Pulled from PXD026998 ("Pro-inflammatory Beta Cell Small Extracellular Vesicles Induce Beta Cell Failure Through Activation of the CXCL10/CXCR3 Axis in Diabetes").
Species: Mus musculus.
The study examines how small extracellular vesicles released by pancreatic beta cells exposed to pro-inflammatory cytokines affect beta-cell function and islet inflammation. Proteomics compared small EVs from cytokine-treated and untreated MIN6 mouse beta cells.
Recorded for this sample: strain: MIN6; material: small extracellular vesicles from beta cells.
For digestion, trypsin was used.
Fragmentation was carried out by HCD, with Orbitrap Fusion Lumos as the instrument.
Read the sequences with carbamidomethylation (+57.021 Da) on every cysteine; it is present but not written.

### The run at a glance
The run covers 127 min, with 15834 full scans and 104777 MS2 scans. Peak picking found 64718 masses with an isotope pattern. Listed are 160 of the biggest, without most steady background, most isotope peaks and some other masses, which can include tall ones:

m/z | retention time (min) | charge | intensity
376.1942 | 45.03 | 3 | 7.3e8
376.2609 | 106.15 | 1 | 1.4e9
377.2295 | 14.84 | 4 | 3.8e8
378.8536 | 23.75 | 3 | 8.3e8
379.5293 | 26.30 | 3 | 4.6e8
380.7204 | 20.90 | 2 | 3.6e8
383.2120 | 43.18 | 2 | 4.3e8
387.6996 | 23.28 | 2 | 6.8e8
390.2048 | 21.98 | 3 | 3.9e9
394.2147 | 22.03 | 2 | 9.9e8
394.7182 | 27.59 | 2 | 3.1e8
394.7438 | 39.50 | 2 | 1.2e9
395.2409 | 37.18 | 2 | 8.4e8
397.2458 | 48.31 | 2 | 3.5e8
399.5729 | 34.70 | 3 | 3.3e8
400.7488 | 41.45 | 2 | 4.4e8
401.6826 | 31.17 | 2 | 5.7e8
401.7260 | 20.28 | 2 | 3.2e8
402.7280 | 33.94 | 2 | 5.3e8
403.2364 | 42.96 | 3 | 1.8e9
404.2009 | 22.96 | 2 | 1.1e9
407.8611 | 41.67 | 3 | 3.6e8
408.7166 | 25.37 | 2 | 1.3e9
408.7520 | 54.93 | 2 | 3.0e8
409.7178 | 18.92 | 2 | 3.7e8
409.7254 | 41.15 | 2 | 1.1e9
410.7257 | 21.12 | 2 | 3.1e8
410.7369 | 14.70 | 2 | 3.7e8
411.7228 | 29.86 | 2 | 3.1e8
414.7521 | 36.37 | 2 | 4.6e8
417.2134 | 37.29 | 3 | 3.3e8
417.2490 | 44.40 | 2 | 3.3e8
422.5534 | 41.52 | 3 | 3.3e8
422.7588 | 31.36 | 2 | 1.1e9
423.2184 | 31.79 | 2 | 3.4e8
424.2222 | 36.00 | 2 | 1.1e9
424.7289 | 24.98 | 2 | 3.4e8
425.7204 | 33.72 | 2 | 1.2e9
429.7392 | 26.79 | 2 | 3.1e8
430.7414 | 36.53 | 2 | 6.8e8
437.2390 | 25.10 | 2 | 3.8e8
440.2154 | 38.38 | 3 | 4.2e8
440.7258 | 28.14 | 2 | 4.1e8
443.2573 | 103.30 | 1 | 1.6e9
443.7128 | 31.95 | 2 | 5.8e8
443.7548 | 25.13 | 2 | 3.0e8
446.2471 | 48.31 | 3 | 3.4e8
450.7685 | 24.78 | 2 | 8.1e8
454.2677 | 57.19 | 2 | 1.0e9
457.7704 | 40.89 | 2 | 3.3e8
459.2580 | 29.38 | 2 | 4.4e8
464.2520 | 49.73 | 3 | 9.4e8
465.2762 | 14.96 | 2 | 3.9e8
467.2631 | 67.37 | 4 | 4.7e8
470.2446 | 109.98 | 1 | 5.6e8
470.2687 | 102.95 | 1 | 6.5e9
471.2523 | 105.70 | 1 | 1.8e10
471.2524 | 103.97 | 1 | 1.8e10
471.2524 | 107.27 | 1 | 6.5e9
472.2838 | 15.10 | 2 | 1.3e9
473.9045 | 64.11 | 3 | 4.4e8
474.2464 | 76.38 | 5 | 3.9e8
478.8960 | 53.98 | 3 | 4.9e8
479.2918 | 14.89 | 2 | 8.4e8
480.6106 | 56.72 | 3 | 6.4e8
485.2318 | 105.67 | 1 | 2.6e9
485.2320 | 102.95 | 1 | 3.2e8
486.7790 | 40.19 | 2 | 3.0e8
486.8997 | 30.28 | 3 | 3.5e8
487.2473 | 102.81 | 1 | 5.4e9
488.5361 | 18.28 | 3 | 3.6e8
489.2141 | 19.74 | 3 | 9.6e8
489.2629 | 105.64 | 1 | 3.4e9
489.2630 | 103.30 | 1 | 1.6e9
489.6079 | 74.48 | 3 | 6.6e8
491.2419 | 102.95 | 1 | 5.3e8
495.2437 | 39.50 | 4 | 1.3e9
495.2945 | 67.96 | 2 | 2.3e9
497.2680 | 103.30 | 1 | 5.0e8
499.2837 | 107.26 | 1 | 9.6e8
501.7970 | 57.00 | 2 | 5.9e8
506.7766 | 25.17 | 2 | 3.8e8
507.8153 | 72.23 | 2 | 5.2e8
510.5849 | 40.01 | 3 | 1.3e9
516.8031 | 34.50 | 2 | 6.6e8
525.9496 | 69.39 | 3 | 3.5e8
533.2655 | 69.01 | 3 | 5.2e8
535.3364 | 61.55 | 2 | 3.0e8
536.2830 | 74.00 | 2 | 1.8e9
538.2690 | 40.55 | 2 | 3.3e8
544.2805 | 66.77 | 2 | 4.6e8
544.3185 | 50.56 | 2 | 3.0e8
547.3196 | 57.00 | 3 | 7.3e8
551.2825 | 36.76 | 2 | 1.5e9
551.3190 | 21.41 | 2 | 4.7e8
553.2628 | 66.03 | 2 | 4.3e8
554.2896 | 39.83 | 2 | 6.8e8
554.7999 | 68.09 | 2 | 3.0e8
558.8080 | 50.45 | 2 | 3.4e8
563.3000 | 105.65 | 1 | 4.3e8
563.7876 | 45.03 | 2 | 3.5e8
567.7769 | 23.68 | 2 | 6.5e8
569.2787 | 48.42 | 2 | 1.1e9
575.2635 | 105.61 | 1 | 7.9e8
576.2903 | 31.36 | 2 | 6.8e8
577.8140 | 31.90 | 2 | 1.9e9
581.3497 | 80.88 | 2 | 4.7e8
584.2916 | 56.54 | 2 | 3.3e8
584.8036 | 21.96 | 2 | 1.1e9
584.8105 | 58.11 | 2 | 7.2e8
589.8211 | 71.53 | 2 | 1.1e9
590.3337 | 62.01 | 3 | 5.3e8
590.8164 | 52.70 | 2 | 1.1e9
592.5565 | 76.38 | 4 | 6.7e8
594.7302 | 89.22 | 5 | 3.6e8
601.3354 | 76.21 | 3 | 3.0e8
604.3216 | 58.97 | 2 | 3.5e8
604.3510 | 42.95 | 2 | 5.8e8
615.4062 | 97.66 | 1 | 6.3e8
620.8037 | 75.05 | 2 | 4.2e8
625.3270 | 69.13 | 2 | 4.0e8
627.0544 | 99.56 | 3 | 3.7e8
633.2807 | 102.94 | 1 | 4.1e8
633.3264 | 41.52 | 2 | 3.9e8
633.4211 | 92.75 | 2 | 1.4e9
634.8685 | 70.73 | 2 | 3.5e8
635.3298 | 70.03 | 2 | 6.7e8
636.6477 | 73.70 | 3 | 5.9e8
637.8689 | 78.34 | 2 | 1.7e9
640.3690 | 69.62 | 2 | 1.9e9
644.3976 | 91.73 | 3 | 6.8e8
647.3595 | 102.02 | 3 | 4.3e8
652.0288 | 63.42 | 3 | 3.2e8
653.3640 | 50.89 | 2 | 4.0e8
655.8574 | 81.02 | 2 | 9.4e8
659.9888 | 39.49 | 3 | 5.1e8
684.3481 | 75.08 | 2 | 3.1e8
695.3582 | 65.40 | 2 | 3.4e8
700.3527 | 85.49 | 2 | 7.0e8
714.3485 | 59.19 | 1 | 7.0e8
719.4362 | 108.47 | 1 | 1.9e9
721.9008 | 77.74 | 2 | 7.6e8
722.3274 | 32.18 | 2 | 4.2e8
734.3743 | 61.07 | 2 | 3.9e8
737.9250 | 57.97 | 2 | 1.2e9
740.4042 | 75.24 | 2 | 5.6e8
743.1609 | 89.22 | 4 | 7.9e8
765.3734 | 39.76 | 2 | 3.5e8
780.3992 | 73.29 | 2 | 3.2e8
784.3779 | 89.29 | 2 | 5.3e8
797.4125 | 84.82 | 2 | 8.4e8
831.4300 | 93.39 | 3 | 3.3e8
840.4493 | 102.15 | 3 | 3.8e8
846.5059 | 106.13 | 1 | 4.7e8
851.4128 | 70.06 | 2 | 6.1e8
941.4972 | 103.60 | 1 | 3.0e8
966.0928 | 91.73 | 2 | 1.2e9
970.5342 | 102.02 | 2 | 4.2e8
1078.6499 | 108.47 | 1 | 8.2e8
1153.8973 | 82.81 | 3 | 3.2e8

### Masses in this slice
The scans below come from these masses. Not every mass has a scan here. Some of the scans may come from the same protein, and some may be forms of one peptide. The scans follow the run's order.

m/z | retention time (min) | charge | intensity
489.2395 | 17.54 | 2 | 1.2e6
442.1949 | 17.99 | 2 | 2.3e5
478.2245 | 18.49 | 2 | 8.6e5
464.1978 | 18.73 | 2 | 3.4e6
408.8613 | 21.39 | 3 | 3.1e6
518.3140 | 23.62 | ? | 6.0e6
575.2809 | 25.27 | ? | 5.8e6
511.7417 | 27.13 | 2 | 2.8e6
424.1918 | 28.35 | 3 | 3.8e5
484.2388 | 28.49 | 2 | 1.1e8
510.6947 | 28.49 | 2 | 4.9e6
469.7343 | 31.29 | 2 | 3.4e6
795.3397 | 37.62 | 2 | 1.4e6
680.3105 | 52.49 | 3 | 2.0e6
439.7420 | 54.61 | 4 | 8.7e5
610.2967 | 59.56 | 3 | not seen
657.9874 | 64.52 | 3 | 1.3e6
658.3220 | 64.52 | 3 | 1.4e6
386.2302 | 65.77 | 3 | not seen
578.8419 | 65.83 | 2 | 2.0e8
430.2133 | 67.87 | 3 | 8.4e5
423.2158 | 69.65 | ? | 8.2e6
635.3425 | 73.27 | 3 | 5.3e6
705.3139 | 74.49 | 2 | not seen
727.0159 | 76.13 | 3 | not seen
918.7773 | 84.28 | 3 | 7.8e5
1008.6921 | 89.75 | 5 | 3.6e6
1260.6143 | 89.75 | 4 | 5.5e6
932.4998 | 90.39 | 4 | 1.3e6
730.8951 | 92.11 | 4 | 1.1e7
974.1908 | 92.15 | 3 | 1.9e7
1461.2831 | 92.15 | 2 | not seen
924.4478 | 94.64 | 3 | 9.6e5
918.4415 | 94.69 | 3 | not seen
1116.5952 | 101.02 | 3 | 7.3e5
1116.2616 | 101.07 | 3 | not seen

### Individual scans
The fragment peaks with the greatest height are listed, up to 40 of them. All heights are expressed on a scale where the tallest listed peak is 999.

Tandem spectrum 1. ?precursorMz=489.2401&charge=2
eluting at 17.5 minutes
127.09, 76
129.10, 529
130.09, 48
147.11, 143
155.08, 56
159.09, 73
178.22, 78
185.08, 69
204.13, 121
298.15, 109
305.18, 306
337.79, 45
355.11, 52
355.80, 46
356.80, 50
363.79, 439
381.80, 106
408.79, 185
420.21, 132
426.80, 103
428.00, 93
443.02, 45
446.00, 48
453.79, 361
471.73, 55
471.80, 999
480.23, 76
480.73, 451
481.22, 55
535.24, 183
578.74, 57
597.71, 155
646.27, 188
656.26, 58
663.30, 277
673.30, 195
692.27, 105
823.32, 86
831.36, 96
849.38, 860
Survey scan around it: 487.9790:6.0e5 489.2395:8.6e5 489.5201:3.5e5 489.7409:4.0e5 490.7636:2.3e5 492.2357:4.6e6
Putative IDs:
1) KWQDDTGK (confident)
Source protein: Large ribosomal subunit protein uL3 (Rpl3, P27659)
Assignments: 129.10 -> y1-H2O, 130.09 -> y1-NH3, 147.11 -> y1, 159.09 -> imm. W, 204.13 -> y2, 298.15 -> b2-NH3, 305.18 -> y3, 420.21 -> y4, 480.23 -> p-H2O 2+, 480.73 -> p-NH3 2+, 535.24 -> y5, 646.27 -> y6-NH3, 656.26 -> b5-NH3, 663.30 -> y6, 673.30 -> b5, 831.36 -> b7, 849.38 -> y7

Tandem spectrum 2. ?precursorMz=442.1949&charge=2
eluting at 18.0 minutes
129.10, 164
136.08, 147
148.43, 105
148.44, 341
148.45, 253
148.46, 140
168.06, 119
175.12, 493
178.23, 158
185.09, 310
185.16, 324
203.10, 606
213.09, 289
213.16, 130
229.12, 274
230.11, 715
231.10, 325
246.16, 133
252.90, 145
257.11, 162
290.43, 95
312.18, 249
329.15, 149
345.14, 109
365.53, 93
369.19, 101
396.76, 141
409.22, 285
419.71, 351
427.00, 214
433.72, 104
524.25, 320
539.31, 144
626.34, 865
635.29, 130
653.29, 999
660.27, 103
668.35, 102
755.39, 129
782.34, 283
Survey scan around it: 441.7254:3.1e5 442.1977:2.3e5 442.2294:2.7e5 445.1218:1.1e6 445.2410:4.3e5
Putative IDs:
1) TEEDYAR (confident)
Source protein: Protein CREG1 (Creg1, O88668)
Assignments: 136.08 -> imm. Y, 175.12 -> y1, 203.10 -> a2, 213.09 -> b2-H2O, 231.10 -> b2, 246.16 -> y2, 409.22 -> y3, 524.25 -> y4, 653.29 -> y5, 782.34 -> y6

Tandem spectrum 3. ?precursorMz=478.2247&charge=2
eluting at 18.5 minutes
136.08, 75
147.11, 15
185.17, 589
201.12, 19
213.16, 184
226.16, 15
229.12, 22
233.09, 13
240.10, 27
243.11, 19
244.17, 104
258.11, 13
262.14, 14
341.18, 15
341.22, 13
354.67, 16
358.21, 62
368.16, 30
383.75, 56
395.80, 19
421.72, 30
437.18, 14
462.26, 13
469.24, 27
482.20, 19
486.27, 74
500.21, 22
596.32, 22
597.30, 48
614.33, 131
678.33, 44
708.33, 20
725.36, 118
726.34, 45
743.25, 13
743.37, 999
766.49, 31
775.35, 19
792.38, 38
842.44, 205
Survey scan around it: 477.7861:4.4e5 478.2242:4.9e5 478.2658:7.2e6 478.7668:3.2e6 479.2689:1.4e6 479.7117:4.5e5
Putative IDs:
1) YNSETVDK (fairly confident)
Source protein: Nardilysin (Nrdc, Q8BHG1)
Assignments: 136.08 -> imm. Y, 147.11 -> y1, 262.14 -> y2, 462.26 -> y4, 678.33 -> y6, 775.35 -> y7-NH3, 792.38 -> y7

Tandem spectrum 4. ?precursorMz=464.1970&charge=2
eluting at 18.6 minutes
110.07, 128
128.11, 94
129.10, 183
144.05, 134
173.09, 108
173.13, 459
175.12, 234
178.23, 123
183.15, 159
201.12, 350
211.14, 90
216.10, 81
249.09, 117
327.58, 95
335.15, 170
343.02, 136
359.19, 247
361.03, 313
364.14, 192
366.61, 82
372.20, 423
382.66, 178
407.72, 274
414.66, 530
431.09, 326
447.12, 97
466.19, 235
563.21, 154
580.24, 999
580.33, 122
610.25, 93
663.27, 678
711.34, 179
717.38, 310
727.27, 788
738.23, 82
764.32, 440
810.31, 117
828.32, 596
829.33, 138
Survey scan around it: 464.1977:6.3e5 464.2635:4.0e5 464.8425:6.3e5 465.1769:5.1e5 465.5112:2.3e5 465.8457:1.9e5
Putative IDs:
1) VTM[Oxidation]NMCR (confident)
Assignments: 173.13 -> a2, 175.12 -> y1, 201.12 -> b2, 249.09 -> internal TM[Oxidation], 335.15 -> y2, 364.14 -> y5 2+, 382.66 -> y6-CH4SO 2+, 414.66 -> y6 2+, 466.19 -> y3, 563.21 -> y4-NH3, 580.24 -> y4, 663.27 -> y5-CH4SO, 727.27 -> y5, 764.32 -> y6-CH4SO, 810.31 -> y6-H2O, 828.32 -> y6

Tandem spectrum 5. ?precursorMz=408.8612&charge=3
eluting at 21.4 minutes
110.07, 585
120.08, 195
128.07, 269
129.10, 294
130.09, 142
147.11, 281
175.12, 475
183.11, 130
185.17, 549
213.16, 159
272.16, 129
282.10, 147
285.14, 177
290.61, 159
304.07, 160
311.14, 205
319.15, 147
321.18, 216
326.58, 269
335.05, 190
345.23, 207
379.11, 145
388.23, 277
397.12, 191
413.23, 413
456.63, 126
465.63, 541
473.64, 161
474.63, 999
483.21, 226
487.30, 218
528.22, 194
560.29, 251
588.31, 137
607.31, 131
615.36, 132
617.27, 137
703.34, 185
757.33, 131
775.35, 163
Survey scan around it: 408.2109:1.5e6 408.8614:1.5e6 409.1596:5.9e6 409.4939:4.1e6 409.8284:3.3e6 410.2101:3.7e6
Putative IDs:
1) HFENHFHTR (confident)
Source protein: DnaJ homolog subfamily B member 9 (Dnajb9, Q9QYI6)
Assignments: 110.07 -> imm. H, 120.08 -> imm. F, 175.12 -> y1, 285.14 -> b2, 413.23 -> y3, 528.22 -> b4, 560.29 -> y4

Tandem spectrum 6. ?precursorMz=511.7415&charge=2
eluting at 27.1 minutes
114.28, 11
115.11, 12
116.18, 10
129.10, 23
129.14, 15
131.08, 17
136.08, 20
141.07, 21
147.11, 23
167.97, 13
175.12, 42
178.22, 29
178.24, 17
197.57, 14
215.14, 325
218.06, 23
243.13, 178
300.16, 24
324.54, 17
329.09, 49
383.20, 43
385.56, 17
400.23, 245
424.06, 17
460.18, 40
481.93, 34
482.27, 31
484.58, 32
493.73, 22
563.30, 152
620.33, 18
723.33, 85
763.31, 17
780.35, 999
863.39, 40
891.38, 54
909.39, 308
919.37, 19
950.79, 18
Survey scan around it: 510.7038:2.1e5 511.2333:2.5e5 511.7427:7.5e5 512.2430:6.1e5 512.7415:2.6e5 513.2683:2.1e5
Putative IDs:
1) LEGCYPQR (confident)
Source protein: Tetraspanin-6 (Tspan6, O70401)
Assignments: 136.08 -> imm. Y, 175.12 -> y1, 215.14 -> a2, 218.06 -> internal GC, 243.13 -> b2, 300.16 -> b3, 383.20 -> y3-NH3, 400.23 -> y3, 460.18 -> b4, 563.30 -> y4, 723.33 -> y5, 780.35 -> y6, 891.38 -> y7-H2O, 909.39 -> y7

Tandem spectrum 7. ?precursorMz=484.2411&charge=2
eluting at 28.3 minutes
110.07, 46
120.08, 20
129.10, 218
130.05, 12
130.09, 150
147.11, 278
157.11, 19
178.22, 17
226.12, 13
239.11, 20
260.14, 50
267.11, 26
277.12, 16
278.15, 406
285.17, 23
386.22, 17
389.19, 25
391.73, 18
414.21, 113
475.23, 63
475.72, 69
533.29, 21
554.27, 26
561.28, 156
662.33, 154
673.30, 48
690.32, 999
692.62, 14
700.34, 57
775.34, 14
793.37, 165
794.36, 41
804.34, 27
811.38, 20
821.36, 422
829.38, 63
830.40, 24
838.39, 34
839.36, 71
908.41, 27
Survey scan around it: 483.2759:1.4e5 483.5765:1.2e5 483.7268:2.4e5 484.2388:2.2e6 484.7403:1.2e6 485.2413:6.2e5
Putative IDs:
1) RQEFEMK (fairly confident)
Assignments: 120.08 -> imm. F, 129.10 -> y1-H2O, 130.09 -> y1-NH3, 147.11 -> y1, 260.14 -> y2-H2O, 277.12 -> internal EF, 278.15 -> y2, 285.17 -> b2, 386.22 -> a3, 389.19 -> y3-H2O, 414.21 -> b3, 475.23 -> p-H2O 2+, 475.72 -> p-NH3 2+, 533.29 -> a4, 554.27 -> y4, 561.28 -> b4, 662.33 -> a5, 673.30 -> b5-NH3, 690.32 -> b5, 793.37 -> a6, 804.34 -> b6-NH3, 821.36 -> b6

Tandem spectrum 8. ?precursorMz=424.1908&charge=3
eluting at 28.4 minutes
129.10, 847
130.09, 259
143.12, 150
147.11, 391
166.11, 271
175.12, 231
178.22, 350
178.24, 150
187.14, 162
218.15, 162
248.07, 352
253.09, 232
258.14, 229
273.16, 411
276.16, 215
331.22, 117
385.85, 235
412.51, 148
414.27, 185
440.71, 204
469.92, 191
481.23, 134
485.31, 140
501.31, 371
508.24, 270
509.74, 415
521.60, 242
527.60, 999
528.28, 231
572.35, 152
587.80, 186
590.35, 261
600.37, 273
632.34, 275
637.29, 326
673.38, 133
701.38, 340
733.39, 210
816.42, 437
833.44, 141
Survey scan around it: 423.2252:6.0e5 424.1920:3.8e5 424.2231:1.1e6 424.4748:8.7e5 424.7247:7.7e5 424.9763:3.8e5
Putative IDs:
1) DHGDWDVDRR (confident)
Source protein: Protein CREG1 (Creg1, O88668)
Assignments: 166.11 -> y2 2+, 175.12 -> y1, 253.09 -> b2, 273.16 -> y4 2+, 331.22 -> y2, 385.85 -> y9 3+, 481.23 -> y7 2+, 509.74 -> y8 2+

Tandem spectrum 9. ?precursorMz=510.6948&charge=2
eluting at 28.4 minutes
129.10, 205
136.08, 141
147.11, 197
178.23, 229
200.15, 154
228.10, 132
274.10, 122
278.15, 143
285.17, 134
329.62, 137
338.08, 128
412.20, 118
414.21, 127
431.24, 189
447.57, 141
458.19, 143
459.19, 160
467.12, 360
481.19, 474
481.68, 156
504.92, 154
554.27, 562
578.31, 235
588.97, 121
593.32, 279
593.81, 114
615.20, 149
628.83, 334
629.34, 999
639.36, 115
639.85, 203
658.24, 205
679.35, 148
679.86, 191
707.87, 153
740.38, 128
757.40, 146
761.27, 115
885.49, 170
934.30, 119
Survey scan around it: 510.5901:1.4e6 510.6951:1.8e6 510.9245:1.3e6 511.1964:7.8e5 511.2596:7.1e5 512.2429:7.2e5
Compared with scan 7, the neutral mass is about 52.91 Da heavier. Recurring here: that scan's b2, y1, y2 and y4. Shifted by that mass: scan 7's b3 to 467.12.
Putative IDs:
1) RQEFEMK + an iron(III) ion in place of three protons (+52.911 Da) (site open) (fairly confident)
Assignments: 129.10 -> y1-H2O, 147.11 -> y1, 278.15 -> y2, 285.17 -> b2, 467.12 -> b3, 554.27 -> y4

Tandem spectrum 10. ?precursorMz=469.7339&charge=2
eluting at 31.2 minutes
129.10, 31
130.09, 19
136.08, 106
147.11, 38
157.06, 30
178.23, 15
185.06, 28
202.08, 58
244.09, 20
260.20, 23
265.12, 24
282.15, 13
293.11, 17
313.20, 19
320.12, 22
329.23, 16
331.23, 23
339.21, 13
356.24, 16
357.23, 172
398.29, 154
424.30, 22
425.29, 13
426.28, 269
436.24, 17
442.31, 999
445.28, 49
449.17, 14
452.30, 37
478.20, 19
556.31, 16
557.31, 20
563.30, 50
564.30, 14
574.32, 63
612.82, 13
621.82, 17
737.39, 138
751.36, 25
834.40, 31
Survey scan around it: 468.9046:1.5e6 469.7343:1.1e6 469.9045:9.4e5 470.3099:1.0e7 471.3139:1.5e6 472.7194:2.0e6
Putative IDs:
1) SNYENALK (confident)
Source protein: Tetraspanin-6 (Tspan6, O70401)
Assignments: 129.10 -> y1-H2O, 130.09 -> y1-NH3, 136.08 -> imm. Y, 147.11 -> y1, 185.06 -> b2-NH3, 202.08 -> b2, 260.20 -> y2, 331.23 -> y3, 445.28 -> y4, 478.20 -> internal YENA, 556.31 -> y5-H2O, 574.32 -> y5, 737.39 -> y6, 834.40 -> y7-NH3

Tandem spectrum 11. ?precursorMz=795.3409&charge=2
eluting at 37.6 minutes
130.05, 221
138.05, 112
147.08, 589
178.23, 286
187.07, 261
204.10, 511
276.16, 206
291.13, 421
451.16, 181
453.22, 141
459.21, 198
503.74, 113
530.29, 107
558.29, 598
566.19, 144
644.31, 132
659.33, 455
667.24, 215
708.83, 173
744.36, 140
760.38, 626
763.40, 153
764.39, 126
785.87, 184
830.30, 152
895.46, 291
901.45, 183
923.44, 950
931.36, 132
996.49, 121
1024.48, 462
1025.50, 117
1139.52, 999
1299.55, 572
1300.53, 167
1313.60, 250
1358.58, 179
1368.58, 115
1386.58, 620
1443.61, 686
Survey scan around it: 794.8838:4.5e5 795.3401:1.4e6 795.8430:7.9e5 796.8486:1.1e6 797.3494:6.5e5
Putative IDs:
1) RGNMVTTYTDCSGQ (confident)
Source protein: DnaJ homolog subfamily B member 9 (Dnajb9, Q9QYI6)
Assignments: 130.05 -> y1-NH3, 147.08 -> y1, 187.07 -> y2-NH3, 204.10 -> y2, 291.13 -> y3, 451.16 -> y4, 453.22 -> b8-H2O 2+, 459.21 -> b4, 503.74 -> b9-H2O 2+, 530.29 -> a5, 558.29 -> b5, 566.19 -> y5, 659.33 -> b6, 667.24 -> y6, 760.38 -> b7, 830.30 -> y7, 923.44 -> b8, 931.36 -> y8, 996.49 -> a9, 1024.48 -> b9, 1139.52 -> b10, 1299.55 -> b11, 1368.58 -> b12-H2O, 1386.58 -> b12, 1443.61 -> b13

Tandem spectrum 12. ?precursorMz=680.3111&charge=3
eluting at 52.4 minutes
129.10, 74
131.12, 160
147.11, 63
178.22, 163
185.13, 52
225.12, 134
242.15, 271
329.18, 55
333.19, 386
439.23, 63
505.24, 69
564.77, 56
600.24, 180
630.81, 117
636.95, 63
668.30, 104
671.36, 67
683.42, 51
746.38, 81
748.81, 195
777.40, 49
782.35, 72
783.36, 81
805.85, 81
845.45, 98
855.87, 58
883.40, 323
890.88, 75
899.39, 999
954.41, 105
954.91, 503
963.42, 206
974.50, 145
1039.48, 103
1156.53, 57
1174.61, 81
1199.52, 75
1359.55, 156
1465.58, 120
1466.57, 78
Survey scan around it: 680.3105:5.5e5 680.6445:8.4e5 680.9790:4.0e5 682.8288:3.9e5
Putative IDs:
1) IQSTLHCCGVTNYGDWK (confident)
Source protein: Tetraspanin-6 (Tspan6, O70401)
Assignments: 129.10 -> y1-H2O, 147.11 -> y1, 225.12 -> b2-NH3, 242.15 -> b2, 329.18 -> b3, 333.19 -> y2, 439.23 -> internal STLH, 505.24 -> y4, 668.30 -> y5, 748.81 -> y12 2+, 782.35 -> y6, 855.87 -> y14 2+, 883.40 -> y7, 890.88 -> y15-NH3 2+, 899.39 -> y15 2+, 954.41 -> y16-H2O 2+, 954.91 -> y16-NH3 2+, 963.42 -> y16 2+, 1039.48 -> y9, 1156.53 -> b10, 1199.52 -> y10, 1359.55 -> y11

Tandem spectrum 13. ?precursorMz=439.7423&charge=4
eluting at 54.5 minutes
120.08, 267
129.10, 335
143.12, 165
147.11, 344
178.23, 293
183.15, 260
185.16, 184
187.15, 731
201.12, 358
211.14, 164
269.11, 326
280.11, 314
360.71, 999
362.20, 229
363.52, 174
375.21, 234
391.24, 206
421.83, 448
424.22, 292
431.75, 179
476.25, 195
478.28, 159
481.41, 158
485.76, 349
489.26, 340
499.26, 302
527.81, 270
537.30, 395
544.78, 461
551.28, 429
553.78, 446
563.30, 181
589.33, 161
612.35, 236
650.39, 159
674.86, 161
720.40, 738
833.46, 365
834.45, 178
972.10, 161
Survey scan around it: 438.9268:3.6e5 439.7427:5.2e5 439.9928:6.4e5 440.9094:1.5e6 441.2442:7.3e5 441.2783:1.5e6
Putative IDs:
1) LPPTAGLEDLHIHSQK (confident)
Source protein: Adhesion G-protein coupled receptor G1 (Adgrg1, Q8K209)
Assignments: 129.10 -> y1-H2O, 147.11 -> y1, 183.15 -> a2, 211.14 -> b2, 362.20 -> y3, 375.21 -> y6 2+, 391.24 -> b4-H2O, 424.22 -> internal PPTAG, 431.75 -> y7 2+, 489.26 -> y8 2+, 499.26 -> y4, 537.30 -> b6, 544.78 -> y9-H2O 2+, 553.78 -> y9 2+, 612.35 -> y5, 650.39 -> b7

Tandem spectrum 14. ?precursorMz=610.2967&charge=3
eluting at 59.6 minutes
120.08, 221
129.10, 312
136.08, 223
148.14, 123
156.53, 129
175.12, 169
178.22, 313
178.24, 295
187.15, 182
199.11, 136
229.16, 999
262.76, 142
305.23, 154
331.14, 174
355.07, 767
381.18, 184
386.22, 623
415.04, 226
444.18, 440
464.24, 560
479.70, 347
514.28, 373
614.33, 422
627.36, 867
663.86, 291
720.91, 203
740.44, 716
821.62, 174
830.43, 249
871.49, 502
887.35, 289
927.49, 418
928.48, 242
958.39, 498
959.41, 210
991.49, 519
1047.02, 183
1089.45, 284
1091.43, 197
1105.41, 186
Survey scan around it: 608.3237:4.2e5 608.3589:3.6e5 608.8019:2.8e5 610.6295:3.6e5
Putative IDs:
1) APGGACMQNAMLLQPNR (fairly confident)
Source protein: ADP-ribosylhydrolase ARH1 (Adprh, P54923)
Assignments: 175.12 -> y1, 386.22 -> y3, 514.28 -> y4, 627.36 -> y5, 740.44 -> y6, 871.49 -> y7, 887.35 -> b9, 958.39 -> b10

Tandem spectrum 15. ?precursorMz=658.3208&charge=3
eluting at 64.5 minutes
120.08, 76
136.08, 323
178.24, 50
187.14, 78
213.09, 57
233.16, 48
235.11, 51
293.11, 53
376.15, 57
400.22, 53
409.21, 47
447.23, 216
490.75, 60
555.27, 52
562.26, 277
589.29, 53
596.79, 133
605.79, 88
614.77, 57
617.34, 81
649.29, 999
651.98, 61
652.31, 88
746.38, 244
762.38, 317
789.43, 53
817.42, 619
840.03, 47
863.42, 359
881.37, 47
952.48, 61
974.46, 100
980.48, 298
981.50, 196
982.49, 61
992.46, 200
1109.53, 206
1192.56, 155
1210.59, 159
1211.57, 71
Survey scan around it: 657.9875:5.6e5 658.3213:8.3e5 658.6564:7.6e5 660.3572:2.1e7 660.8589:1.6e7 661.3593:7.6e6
Putative IDs:
1) FREIAEAYETLSDANSR selected as M+1 (confident)
Source protein: DnaJ homolog subfamily B member 9 (Dnajb9, Q9QYI6)
Assignments: 120.08 -> imm. F, 136.08 -> imm. Y, 235.11 -> internal AY, 293.11 -> internal YE, 409.21 -> b7 2+, 447.23 -> y4, 490.75 -> b8 2+, 555.27 -> b9 2+, 562.26 -> y5, 596.79 -> b10-H2O 2+, 605.79 -> b10 2+, 617.34 -> b5, 649.29 -> y6, 651.98 -> p-H2O 3+, 652.31 -> p-NH3 3+, 746.38 -> b6, 762.38 -> y7, 789.43 -> a7, 817.42 -> b7, 863.42 -> y8, 974.46 -> y9-H2O, 980.48 -> b8, 992.46 -> y9, 1109.53 -> b9, 1192.56 -> b10-H2O, 1210.59 -> b10

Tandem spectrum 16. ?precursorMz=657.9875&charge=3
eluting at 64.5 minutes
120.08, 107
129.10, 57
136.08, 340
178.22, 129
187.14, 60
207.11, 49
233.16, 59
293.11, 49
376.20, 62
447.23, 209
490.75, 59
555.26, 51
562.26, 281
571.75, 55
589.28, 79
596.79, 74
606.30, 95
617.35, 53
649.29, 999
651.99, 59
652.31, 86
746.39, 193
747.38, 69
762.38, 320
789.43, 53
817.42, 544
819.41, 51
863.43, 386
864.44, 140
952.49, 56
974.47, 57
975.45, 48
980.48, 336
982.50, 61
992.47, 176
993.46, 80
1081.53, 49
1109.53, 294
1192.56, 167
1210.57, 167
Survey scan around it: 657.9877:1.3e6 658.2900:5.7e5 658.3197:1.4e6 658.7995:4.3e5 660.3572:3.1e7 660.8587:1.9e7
Putative IDs:
1) FREIAEAYETLSDANSR (confident)
Source protein: DnaJ homolog subfamily B member 9 (Dnajb9, Q9QYI6)
Assignments: 120.08 -> imm. F, 136.08 -> imm. Y, 376.20 -> y3, 447.23 -> y4, 490.75 -> b8 2+, 555.26 -> b9 2+, 562.26 -> y5, 596.79 -> b10-H2O 2+, 617.35 -> b5, 649.29 -> y6, 651.99 -> p-H2O 3+, 652.31 -> p-NH3 3+, 746.39 -> b6, 762.38 -> y7, 789.43 -> a7, 817.42 -> b7, 863.43 -> y8, 952.49 -> a8, 974.47 -> y9-H2O, 975.45 -> y9-NH3, 980.48 -> b8, 992.47 -> y9, 1081.53 -> a9, 1109.53 -> b9, 1192.56 -> b10-H2O, 1210.57 -> b10

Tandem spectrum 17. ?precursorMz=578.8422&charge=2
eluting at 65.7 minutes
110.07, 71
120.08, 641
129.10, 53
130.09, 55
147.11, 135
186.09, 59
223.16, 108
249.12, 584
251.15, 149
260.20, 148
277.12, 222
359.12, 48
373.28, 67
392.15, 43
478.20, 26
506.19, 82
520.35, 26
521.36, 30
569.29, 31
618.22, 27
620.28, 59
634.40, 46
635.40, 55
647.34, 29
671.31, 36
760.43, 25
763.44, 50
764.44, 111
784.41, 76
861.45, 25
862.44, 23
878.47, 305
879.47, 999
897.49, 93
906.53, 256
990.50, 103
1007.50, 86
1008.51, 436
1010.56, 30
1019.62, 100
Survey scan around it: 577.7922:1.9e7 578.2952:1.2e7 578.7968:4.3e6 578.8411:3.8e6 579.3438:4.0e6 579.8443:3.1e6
Putative IDs:
1) HLGAYELLLK (confident)
Assignments: 110.07 -> imm. H, 129.10 -> y1-H2O, 130.09 -> y1-NH3, 147.11 -> y1, 223.16 -> a2, 251.15 -> b2, 260.20 -> y2, 373.28 -> y3, 671.31 -> b6, 784.41 -> b7, 879.47 -> b8-H2O, 897.49 -> b8, 906.53 -> y8, 1010.56 -> b9, 1019.62 -> y9
Likely interfering peptide: FEDENFILK, charge 2, m/z 577.79; its peaks: 277.12 -> b2, 392.15 -> b3, 520.35 -> y4, 634.40 -> y5, 763.44 -> y6, 878.47 -> y7, 1007.50 -> y8

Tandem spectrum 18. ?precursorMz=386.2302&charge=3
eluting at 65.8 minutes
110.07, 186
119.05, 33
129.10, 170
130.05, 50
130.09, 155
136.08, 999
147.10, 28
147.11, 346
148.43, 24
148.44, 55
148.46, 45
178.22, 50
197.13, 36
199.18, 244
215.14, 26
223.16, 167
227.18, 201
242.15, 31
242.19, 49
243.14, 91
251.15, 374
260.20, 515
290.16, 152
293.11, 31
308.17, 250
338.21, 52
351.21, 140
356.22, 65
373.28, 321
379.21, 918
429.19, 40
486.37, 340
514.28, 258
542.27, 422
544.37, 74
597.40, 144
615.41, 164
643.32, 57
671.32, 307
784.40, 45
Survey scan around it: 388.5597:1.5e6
The same neutral mass as scan 17, in a different charge state and at about the same time. Recurring here: scan 17's b2, b6, b7, y1, y2 and y3.
Putative IDs:
1) HLGAYELLLK (confident)
Assignments: 110.07 -> imm. H, 129.10 -> y1-H2O, 130.09 -> y1-NH3, 136.08 -> imm. Y, 147.11 -> y1, 199.18 -> internal LL-CO, 215.14 -> internal EL-CO, 223.16 -> a2, 227.18 -> internal LL, 242.15 -> internal LGA, 242.19 -> y2-H2O, 243.14 -> internal EL, 251.15 -> b2, 260.20 -> y2, 290.16 -> b3-H2O, 293.11 -> internal YE, 308.17 -> b3, 338.21 -> internal ELL-H2O, 351.21 -> a4, 356.22 -> internal ELL, 373.28 -> y3, 379.21 -> b4, 486.37 -> y4, 514.28 -> a5, 542.27 -> b5, 597.40 -> y5-H2O, 615.41 -> y5, 643.32 -> a6, 671.32 -> b6, 784.40 -> b7

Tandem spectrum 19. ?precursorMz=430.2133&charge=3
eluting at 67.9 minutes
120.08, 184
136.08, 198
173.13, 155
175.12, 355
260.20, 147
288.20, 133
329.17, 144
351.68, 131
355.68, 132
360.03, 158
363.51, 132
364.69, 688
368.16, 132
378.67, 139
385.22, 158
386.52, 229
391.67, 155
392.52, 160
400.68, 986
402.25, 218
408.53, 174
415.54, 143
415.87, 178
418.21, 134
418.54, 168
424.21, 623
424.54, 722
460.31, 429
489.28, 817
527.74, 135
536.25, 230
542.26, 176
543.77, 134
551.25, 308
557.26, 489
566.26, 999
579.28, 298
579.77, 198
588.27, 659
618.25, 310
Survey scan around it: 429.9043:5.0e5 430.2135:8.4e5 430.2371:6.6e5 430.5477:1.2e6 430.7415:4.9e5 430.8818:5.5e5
Putative IDs:
1) LSFVTVDSNLR + a calcium ion in place of two protons (+37.947 Da) (site open) (fairly confident)
Assignments: 120.08 -> imm. F, 173.13 -> a2, 175.12 -> y1, 288.20 -> y2, 363.51 -> y9 3+, 385.22 -> y3-NH3, 392.52 -> y10 3+, 402.25 -> y3, 424.21 -> p-H2O 3+, 424.54 -> p-NH3 3+, 489.28 -> y4, 536.25 -> y9-NH3 2+, 588.27 -> y10 2+

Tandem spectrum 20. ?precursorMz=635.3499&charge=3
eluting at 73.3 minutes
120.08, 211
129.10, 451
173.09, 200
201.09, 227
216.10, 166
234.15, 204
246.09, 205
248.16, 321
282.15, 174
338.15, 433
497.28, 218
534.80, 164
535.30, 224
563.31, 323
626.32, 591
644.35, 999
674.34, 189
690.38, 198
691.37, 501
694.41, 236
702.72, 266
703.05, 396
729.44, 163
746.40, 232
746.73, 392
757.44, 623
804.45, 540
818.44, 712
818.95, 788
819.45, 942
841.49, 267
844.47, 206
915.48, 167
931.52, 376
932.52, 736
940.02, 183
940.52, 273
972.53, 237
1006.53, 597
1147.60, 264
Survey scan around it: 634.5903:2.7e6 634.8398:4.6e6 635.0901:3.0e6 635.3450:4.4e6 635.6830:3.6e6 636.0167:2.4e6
Putative IDs:
1) RPTAAFISQQLQSLESK (confident)
Source protein: Adhesion G-protein coupled receptor G1 (Adgrg1, Q8K209)
Assignments: 120.08 -> imm. F, 129.10 -> y1-H2O, 173.09 -> y3-H2O 2+, 234.15 -> y2, 497.28 -> b5, 563.31 -> y5, 644.35 -> b6, 674.34 -> y6-NH3, 691.37 -> y6, 729.44 -> a7, 757.44 -> b7, 804.45 -> y7, 844.47 -> b8, 915.48 -> y8-NH3, 932.52 -> y8, 972.53 -> b9, 1147.60 -> y10

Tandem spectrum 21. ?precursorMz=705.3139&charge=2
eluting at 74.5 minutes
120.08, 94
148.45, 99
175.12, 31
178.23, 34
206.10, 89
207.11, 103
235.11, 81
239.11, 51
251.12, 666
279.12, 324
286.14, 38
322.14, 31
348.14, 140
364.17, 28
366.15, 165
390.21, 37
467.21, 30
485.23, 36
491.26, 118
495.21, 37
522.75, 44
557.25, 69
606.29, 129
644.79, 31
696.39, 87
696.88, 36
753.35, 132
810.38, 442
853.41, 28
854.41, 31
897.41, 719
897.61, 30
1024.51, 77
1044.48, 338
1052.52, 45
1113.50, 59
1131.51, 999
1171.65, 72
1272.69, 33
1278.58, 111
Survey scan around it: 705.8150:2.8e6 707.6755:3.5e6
Putative IDs:
1) MFSFSGFDTTNR (confident)
Source protein: DnaJ homolog subfamily B member 9 (Dnajb9, Q9QYI6)
Assignments: 120.08 -> imm. F, 175.12 -> y1, 207.11 -> internal FS-CO, 235.11 -> internal FS, 251.12 -> a2, 279.12 -> b2, 322.14 -> internal SFS, 348.14 -> b3-H2O, 366.15 -> b3, 390.21 -> y3, 491.26 -> y4, 495.21 -> b4-H2O, 522.75 -> y9 2+, 557.25 -> y10-H2O 2+, 606.29 -> y5, 753.35 -> y6, 810.38 -> y7, 897.41 -> y8, 1044.48 -> y9, 1113.50 -> y10-H2O, 1131.51 -> y10, 1278.58 -> y11

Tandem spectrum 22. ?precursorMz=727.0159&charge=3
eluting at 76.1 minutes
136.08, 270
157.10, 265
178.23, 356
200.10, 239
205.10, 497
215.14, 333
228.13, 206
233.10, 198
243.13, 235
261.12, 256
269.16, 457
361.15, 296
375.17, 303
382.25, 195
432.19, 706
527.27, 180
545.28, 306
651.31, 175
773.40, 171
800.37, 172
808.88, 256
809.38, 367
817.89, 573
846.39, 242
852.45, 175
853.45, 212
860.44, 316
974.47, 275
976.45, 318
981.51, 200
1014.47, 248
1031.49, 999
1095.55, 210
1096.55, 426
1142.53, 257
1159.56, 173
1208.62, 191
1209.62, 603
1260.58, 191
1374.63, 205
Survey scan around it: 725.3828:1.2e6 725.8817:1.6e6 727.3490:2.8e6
Putative IDs:
1) TMQALPYNTQGNSNNYLHL (confident)
Assignments: 136.08 -> imm. Y, 200.10 -> internal QA, 205.10 -> a2, 233.10 -> b2, 261.12 -> internal PY, 269.16 -> y2, 361.15 -> b3, 375.17 -> internal PYN, 382.25 -> y3, 432.19 -> b4, 527.27 -> b5-H2O, 545.28 -> b5, 773.40 -> y6, 808.88 -> y14-H2O 2+, 809.38 -> y14-NH3 2+, 817.89 -> y14 2+, 860.44 -> y7, 974.47 -> y8, 1014.47 -> y9-NH3, 1031.49 -> y9, 1142.53 -> y10-NH3, 1159.56 -> y10, 1260.58 -> y11, 1374.63 -> y12

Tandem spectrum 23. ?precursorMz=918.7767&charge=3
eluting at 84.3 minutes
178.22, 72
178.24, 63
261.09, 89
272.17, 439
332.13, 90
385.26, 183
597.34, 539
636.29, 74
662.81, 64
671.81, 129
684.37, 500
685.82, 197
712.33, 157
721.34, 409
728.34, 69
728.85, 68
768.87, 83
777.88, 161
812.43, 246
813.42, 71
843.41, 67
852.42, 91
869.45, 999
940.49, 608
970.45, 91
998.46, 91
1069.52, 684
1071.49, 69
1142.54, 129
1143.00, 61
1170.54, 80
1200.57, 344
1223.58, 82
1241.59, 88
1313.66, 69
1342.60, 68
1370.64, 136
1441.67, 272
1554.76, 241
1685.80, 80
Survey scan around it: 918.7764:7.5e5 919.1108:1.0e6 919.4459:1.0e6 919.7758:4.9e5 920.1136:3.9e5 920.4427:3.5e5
Putative IDs:
1) VSDDTVMHLATAEALMEAGQSPDLPR (confident)
Source protein: ADP-ribosylhydrolase ARH1 (Adprh, P54923)
Assignments: 261.09 -> internal ME, 272.17 -> y2, 332.13 -> internal MEA, 385.26 -> y3, 597.34 -> y5, 684.37 -> y6, 685.82 -> b13 2+, 712.33 -> b14-H2O 2+, 721.34 -> b14 2+, 768.87 -> b15-H2O 2+, 777.88 -> b15 2+, 812.43 -> y7, 843.41 -> b16 2+, 852.42 -> y8-NH3, 869.45 -> y8, 940.49 -> y9, 998.46 -> b9, 1069.52 -> y10, 1170.54 -> b11, 1200.57 -> y11, 1223.58 -> b12-H2O, 1241.59 -> b12, 1313.66 -> y12, 1370.64 -> b13, 1441.67 -> b14, 1554.76 -> b15, 1685.80 -> b16

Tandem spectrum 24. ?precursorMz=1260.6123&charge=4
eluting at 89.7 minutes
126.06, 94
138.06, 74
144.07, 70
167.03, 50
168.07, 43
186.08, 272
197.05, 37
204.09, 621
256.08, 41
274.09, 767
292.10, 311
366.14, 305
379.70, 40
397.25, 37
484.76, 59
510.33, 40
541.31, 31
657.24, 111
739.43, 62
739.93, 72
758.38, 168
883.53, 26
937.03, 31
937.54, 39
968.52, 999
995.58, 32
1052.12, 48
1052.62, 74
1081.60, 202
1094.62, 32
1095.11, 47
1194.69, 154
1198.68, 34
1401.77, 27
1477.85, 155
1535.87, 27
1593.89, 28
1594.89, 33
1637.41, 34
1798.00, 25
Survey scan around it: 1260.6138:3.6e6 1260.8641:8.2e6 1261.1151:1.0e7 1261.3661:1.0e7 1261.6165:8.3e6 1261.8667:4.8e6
Putative IDs: unidentified

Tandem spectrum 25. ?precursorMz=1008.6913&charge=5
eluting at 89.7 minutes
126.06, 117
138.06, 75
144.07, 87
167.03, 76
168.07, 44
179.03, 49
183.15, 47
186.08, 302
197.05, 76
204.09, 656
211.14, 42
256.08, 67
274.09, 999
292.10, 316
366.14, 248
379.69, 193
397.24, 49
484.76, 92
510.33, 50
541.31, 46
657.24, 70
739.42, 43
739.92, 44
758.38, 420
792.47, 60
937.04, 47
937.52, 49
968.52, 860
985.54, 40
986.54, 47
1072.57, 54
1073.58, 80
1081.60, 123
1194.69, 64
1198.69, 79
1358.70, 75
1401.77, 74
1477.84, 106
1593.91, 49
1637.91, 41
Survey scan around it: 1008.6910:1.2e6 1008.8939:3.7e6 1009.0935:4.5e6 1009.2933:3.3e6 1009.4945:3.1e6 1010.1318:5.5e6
Putative IDs: no reliable match

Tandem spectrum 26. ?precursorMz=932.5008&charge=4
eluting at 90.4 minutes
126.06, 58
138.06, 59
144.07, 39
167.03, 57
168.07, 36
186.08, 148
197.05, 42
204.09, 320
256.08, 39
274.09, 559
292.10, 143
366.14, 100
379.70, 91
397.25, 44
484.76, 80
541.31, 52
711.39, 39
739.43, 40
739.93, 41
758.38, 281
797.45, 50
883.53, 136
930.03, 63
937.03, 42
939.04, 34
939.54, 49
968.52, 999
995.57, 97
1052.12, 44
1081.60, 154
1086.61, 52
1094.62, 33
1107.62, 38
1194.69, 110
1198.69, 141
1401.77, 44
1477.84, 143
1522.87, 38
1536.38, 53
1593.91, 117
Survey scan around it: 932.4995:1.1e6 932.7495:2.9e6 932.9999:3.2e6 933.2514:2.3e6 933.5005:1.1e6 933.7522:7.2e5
Putative IDs: not identified

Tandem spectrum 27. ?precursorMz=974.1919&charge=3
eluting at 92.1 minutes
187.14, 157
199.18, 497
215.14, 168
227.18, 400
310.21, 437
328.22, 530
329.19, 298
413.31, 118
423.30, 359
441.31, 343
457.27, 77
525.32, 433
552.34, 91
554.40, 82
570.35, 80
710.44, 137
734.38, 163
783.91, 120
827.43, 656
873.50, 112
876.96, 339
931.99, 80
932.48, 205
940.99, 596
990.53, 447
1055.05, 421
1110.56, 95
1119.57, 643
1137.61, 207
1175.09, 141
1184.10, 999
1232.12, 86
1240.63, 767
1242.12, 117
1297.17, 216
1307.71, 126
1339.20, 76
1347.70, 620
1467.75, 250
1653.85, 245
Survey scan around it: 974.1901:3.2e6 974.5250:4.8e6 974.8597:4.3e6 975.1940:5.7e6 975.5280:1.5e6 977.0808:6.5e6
Putative IDs:
1) IITILEEEVQVSVCGLYTYGKPVPGR (confident)
Assignments: 187.14 -> internal IT-CO, 199.18 -> a2, 215.14 -> internal IT, 227.18 -> b2, 310.21 -> b3-H2O, 328.22 -> b3, 329.19 -> y3, 413.31 -> a4, 423.30 -> b4-H2O, 441.31 -> b4, 457.27 -> internal TILE, 525.32 -> y5, 554.40 -> b5, 710.44 -> y7, 734.38 -> y13 2+, 783.91 -> y14 2+, 827.43 -> y15 2+, 873.50 -> y8, 876.96 -> y16 2+, 931.99 -> y17-H2O 2+, 932.48 -> y17-NH3 2+, 940.99 -> y17 2+, 990.53 -> y18 2+, 1055.05 -> y19 2+, 1110.56 -> y20-H2O 2+, 1119.57 -> y20 2+, 1137.61 -> y10, 1175.09 -> y21-H2O 2+, 1184.10 -> y21 2+, 1232.12 -> y22-NH3 2+, 1240.63 -> y22 2+, 1297.17 -> y23 2+, 1307.71 -> y12, 1339.20 -> y24-NH3 2+, 1347.70 -> y24 2+, 1467.75 -> y13, 1653.85 -> y15

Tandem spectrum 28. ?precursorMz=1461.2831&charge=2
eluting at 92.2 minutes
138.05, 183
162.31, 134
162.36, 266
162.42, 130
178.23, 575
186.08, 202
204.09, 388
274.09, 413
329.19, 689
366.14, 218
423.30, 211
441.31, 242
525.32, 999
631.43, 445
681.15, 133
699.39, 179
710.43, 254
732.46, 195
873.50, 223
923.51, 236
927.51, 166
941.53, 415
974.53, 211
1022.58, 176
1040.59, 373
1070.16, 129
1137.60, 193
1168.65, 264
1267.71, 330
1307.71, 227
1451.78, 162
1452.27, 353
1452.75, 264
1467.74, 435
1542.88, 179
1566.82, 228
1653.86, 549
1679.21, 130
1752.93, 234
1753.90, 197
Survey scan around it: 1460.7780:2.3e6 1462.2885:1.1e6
Putative IDs:
1) IITILEEEVQVSVCGLYTYGKPVPGR selected as M+1 (confident)
Assignments: 329.19 -> y3, 423.30 -> b4-H2O, 441.31 -> b4, 525.32 -> y5, 710.43 -> y7, 873.50 -> y8, 923.51 -> b8-H2O, 941.53 -> b8, 974.53 -> y9, 1022.58 -> b9-H2O, 1040.59 -> b9, 1137.60 -> y10, 1168.65 -> b10, 1267.71 -> b11, 1307.71 -> y12, 1451.78 -> p-H2O 2+, 1452.27 -> p-NH3 2+, 1467.74 -> y13, 1566.82 -> y14, 1653.86 -> y15, 1752.93 -> y16

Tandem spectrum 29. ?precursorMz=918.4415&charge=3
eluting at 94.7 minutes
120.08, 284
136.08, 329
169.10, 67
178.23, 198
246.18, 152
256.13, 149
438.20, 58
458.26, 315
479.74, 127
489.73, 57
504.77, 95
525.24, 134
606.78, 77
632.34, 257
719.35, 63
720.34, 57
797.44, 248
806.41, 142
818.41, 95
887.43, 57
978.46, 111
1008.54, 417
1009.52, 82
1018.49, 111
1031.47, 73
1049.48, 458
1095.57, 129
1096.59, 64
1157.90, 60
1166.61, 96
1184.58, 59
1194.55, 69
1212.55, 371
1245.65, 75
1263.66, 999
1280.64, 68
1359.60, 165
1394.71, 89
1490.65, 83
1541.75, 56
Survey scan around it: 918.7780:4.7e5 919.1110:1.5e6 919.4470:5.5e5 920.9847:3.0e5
Putative IDs:
1) TPMEIFVCAYFMPASPNPELPDVK (fairly confident)
Assignments: 120.08 -> imm. F, 136.08 -> imm. Y, 169.10 -> internal PA, 246.18 -> y2, 256.13 -> internal PAS, 438.20 -> internal PNPE, 458.26 -> y4, 504.77 -> y9 2+, 632.34 -> y12 2+, 719.35 -> b6, 797.44 -> y7, 818.41 -> b7, 978.46 -> b8, 1008.54 -> y9, 1031.47 -> b9-H2O, 1049.48 -> b9, 1095.57 -> y10, 1166.61 -> y11, 1194.55 -> b10-H2O, 1212.55 -> b10, 1245.65 -> y12-H2O, 1263.66 -> y12, 1359.60 -> b11, 1394.71 -> y13, 1490.65 -> b12, 1541.75 -> y14

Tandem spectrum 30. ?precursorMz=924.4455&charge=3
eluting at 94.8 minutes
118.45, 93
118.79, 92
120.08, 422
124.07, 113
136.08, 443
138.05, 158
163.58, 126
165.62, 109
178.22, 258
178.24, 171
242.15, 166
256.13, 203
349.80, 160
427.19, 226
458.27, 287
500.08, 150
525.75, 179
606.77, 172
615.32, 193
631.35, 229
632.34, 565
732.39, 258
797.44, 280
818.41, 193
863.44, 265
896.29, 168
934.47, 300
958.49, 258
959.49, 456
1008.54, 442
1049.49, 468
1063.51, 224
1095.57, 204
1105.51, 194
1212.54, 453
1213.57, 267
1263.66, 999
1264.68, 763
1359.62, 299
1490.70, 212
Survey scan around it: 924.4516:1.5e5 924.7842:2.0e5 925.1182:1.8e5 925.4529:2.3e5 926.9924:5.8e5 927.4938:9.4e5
Putative IDs:
1) TPMEIFVCAYFM[Oxidation]PASPNPELPDVK selected as M+2 (fairly confident)
Assignments: 120.08 -> imm. F, 136.08 -> imm. Y, 256.13 -> internal PAS, 458.27 -> y4, 632.34 -> y12 2+, 797.44 -> y7, 818.41 -> b7, 1008.54 -> y9, 1049.49 -> b9, 1095.57 -> y10, 1212.54 -> b10, 1263.66 -> y12, 1359.62 -> b11

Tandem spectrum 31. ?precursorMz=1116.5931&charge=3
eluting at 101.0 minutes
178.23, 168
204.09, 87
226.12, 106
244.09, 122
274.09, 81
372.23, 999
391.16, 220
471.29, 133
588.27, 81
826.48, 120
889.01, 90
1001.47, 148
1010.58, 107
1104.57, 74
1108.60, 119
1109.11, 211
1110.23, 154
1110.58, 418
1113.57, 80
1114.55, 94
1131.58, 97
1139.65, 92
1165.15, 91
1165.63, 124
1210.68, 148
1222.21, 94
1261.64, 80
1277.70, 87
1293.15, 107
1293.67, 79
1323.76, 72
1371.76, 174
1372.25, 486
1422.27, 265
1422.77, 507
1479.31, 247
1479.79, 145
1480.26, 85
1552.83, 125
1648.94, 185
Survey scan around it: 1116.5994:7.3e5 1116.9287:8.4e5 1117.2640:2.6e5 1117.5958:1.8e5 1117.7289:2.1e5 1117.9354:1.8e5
Putative IDs:
1) QDFLTGDQLLFEYKPEVIAEALNQLVPQK selected as M+1 (fairly confident)
Source protein: Nardilysin (Nrdc, Q8BHG1)
Assignments: 226.12 -> internal PQ, 244.09 -> b2, 372.23 -> y3, 391.16 -> b3, 471.29 -> y4, 588.27 -> b5-NH3, 826.48 -> y7, 889.01 -> y16 2+, 1001.47 -> b9-NH3, 1010.58 -> y9, 1104.57 -> b19 2+, 1108.60 -> y19 2+, 1109.11 -> y19 2+ isotope, 1110.58 -> p-NH3 3+, 1113.57 -> b10-H2O, 1114.55 -> b10-NH3, 1131.58 -> b10, 1139.65 -> y10, 1165.15 -> y20 2+, 1210.68 -> y11, 1323.76 -> y12, 1371.76 -> y24 2+, 1372.25 -> y24 2+ isotope, 1422.27 -> y25 2+, 1422.77 -> y25 2+ isotope, 1648.94 -> y15

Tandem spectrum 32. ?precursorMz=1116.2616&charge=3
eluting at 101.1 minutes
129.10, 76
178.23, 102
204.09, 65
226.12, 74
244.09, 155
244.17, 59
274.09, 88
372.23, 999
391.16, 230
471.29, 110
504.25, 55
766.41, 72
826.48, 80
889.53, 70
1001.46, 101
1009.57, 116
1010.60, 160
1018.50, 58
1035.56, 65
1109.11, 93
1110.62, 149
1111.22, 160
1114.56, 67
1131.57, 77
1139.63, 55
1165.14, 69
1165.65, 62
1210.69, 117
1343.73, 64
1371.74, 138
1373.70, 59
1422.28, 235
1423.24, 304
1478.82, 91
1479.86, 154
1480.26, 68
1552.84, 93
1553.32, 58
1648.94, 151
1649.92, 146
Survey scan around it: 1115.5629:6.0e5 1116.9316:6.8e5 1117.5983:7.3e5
Putative IDs:
1) QDFLTGDQLLFEYKPEVIAEALNQLVPQK (fairly confident)
Source protein: Nardilysin (Nrdc, Q8BHG1)
Assignments: 129.10 -> y1-H2O, 226.12 -> internal PQ, 244.09 -> b2, 372.23 -> y3, 391.16 -> b3, 471.29 -> y4, 504.25 -> b4, 826.48 -> y7, 1001.46 -> b9-NH3, 1010.60 -> y9, 1018.50 -> b9, 1114.56 -> b10-NH3, 1131.57 -> b10, 1139.63 -> y10, 1165.14 -> y20 2+, 1210.69 -> y11, 1371.74 -> y24 2+, 1373.70 -> b24-NH3 2+, 1422.28 -> y25 2+, 1478.82 -> y26 2+, 1648.94 -> y15

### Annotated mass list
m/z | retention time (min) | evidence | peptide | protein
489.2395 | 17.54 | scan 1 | KWQDDTGK | Rpl3
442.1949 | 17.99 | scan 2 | TEEDYAR | Creg1
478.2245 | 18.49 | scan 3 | YNSETVDK | Nrdc
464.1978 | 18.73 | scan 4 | VTM[Oxidation]NMCR | -
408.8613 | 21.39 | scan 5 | HFENHFHTR | Dnajb9
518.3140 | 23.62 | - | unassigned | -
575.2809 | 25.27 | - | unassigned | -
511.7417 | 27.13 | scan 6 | LEGCYPQR | Tspan6
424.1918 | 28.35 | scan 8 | DHGDWDVDRR | Creg1
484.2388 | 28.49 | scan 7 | RQEFEMK | -
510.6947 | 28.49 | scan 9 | RQEFEMK and an iron(III) ion in place of three protons (+52.911 Da), position not fixed by the fragments | -
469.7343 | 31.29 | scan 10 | SNYENALK | Tspan6
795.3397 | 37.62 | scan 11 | RGNMVTTYTDCSGQ | Dnajb9
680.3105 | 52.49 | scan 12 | IQSTLHCCGVTNYGDWK | Tspan6
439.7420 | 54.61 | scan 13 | LPPTAGLEDLHIHSQK | Adgrg1
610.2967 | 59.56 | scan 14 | APGGACMQNAMLLQPNR | Adprh
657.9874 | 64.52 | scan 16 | FREIAEAYETLSDANSR | Dnajb9
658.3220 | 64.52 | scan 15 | FREIAEAYETLSDANSR selected as M+1 | Dnajb9
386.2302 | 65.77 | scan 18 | HLGAYELLLK | -
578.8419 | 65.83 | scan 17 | HLGAYELLLK | -
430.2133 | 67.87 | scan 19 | LSFVTVDSNLR + a calcium ion in place of two protons (+37.947 Da) (site open) | -
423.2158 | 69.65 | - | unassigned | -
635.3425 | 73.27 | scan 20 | RPTAAFISQQLQSLESK | Adgrg1
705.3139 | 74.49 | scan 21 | MFSFSGFDTTNR | Dnajb9
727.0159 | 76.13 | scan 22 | TMQALPYNTQGNSNNYLHL | -
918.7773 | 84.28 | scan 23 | VSDDTVMHLATAEALMEAGQSPDLPR | Adprh
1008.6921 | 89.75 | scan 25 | unassigned | -
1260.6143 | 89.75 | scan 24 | unassigned | -
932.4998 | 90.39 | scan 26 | unassigned | -
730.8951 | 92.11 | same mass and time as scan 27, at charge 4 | IITILEEEVQVSVCGLYTYGKPVPGR | -
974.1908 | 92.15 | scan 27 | IITILEEEVQVSVCGLYTYGKPVPGR | -
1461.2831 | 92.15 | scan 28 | IITILEEEVQVSVCGLYTYGKPVPGR selected as M+1 | -
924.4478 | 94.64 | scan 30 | TPMEIFVCAYFM[Oxidation]PASPNPELPDVK selected as M+2 | -
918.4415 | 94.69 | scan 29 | TPMEIFVCAYFMPASPNPELPDVK | -
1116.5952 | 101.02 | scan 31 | QDFLTGDQLLFEYKPEVIAEALNQLVPQK selected as M+1 | Nrdc
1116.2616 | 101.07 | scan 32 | QDFLTGDQLLFEYKPEVIAEALNQLVPQK | Nrdc

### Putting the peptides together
- Scans 2 and 8: 2 peptides of Protein CREG1 (Creg1, O88668). These scans cover residues 36-45 and 162-168 of its 220 residues.
- Scans 3, 31 and 32: 2 peptides of Nardilysin (Nrdc, Q8BHG1). These scans cover residues 589-617 and 997-1004 of its 1161 residues.
- Scans 5, 11, 15, 16 and 21: 4 peptides of DnaJ homolog subfamily B member 9 (Dnajb9, Q9QYI6). These scans cover residues 67-83, 136-144, 175-186 and 209-222 of its 222 residues.
- Scans 6, 10 and 12: 3 peptides of Tetraspanin-6 (Tspan6, O70401). These scans cover residues 124-131, 147-163 and 180-187 of its 245 residues.
- Scans 13 and 20: 2 peptides of Adhesion G-protein coupled receptor G1 (Adgrg1, Q8K209). These scans cover residues 199-215 and 240-255 of its 687 residues.
- Scans 14 and 23: 2 peptides of ADP-ribosylhydrolase ARH1 (Adprh, P54923). These scans cover residues 58-83 and 103-119 of its 362 residues.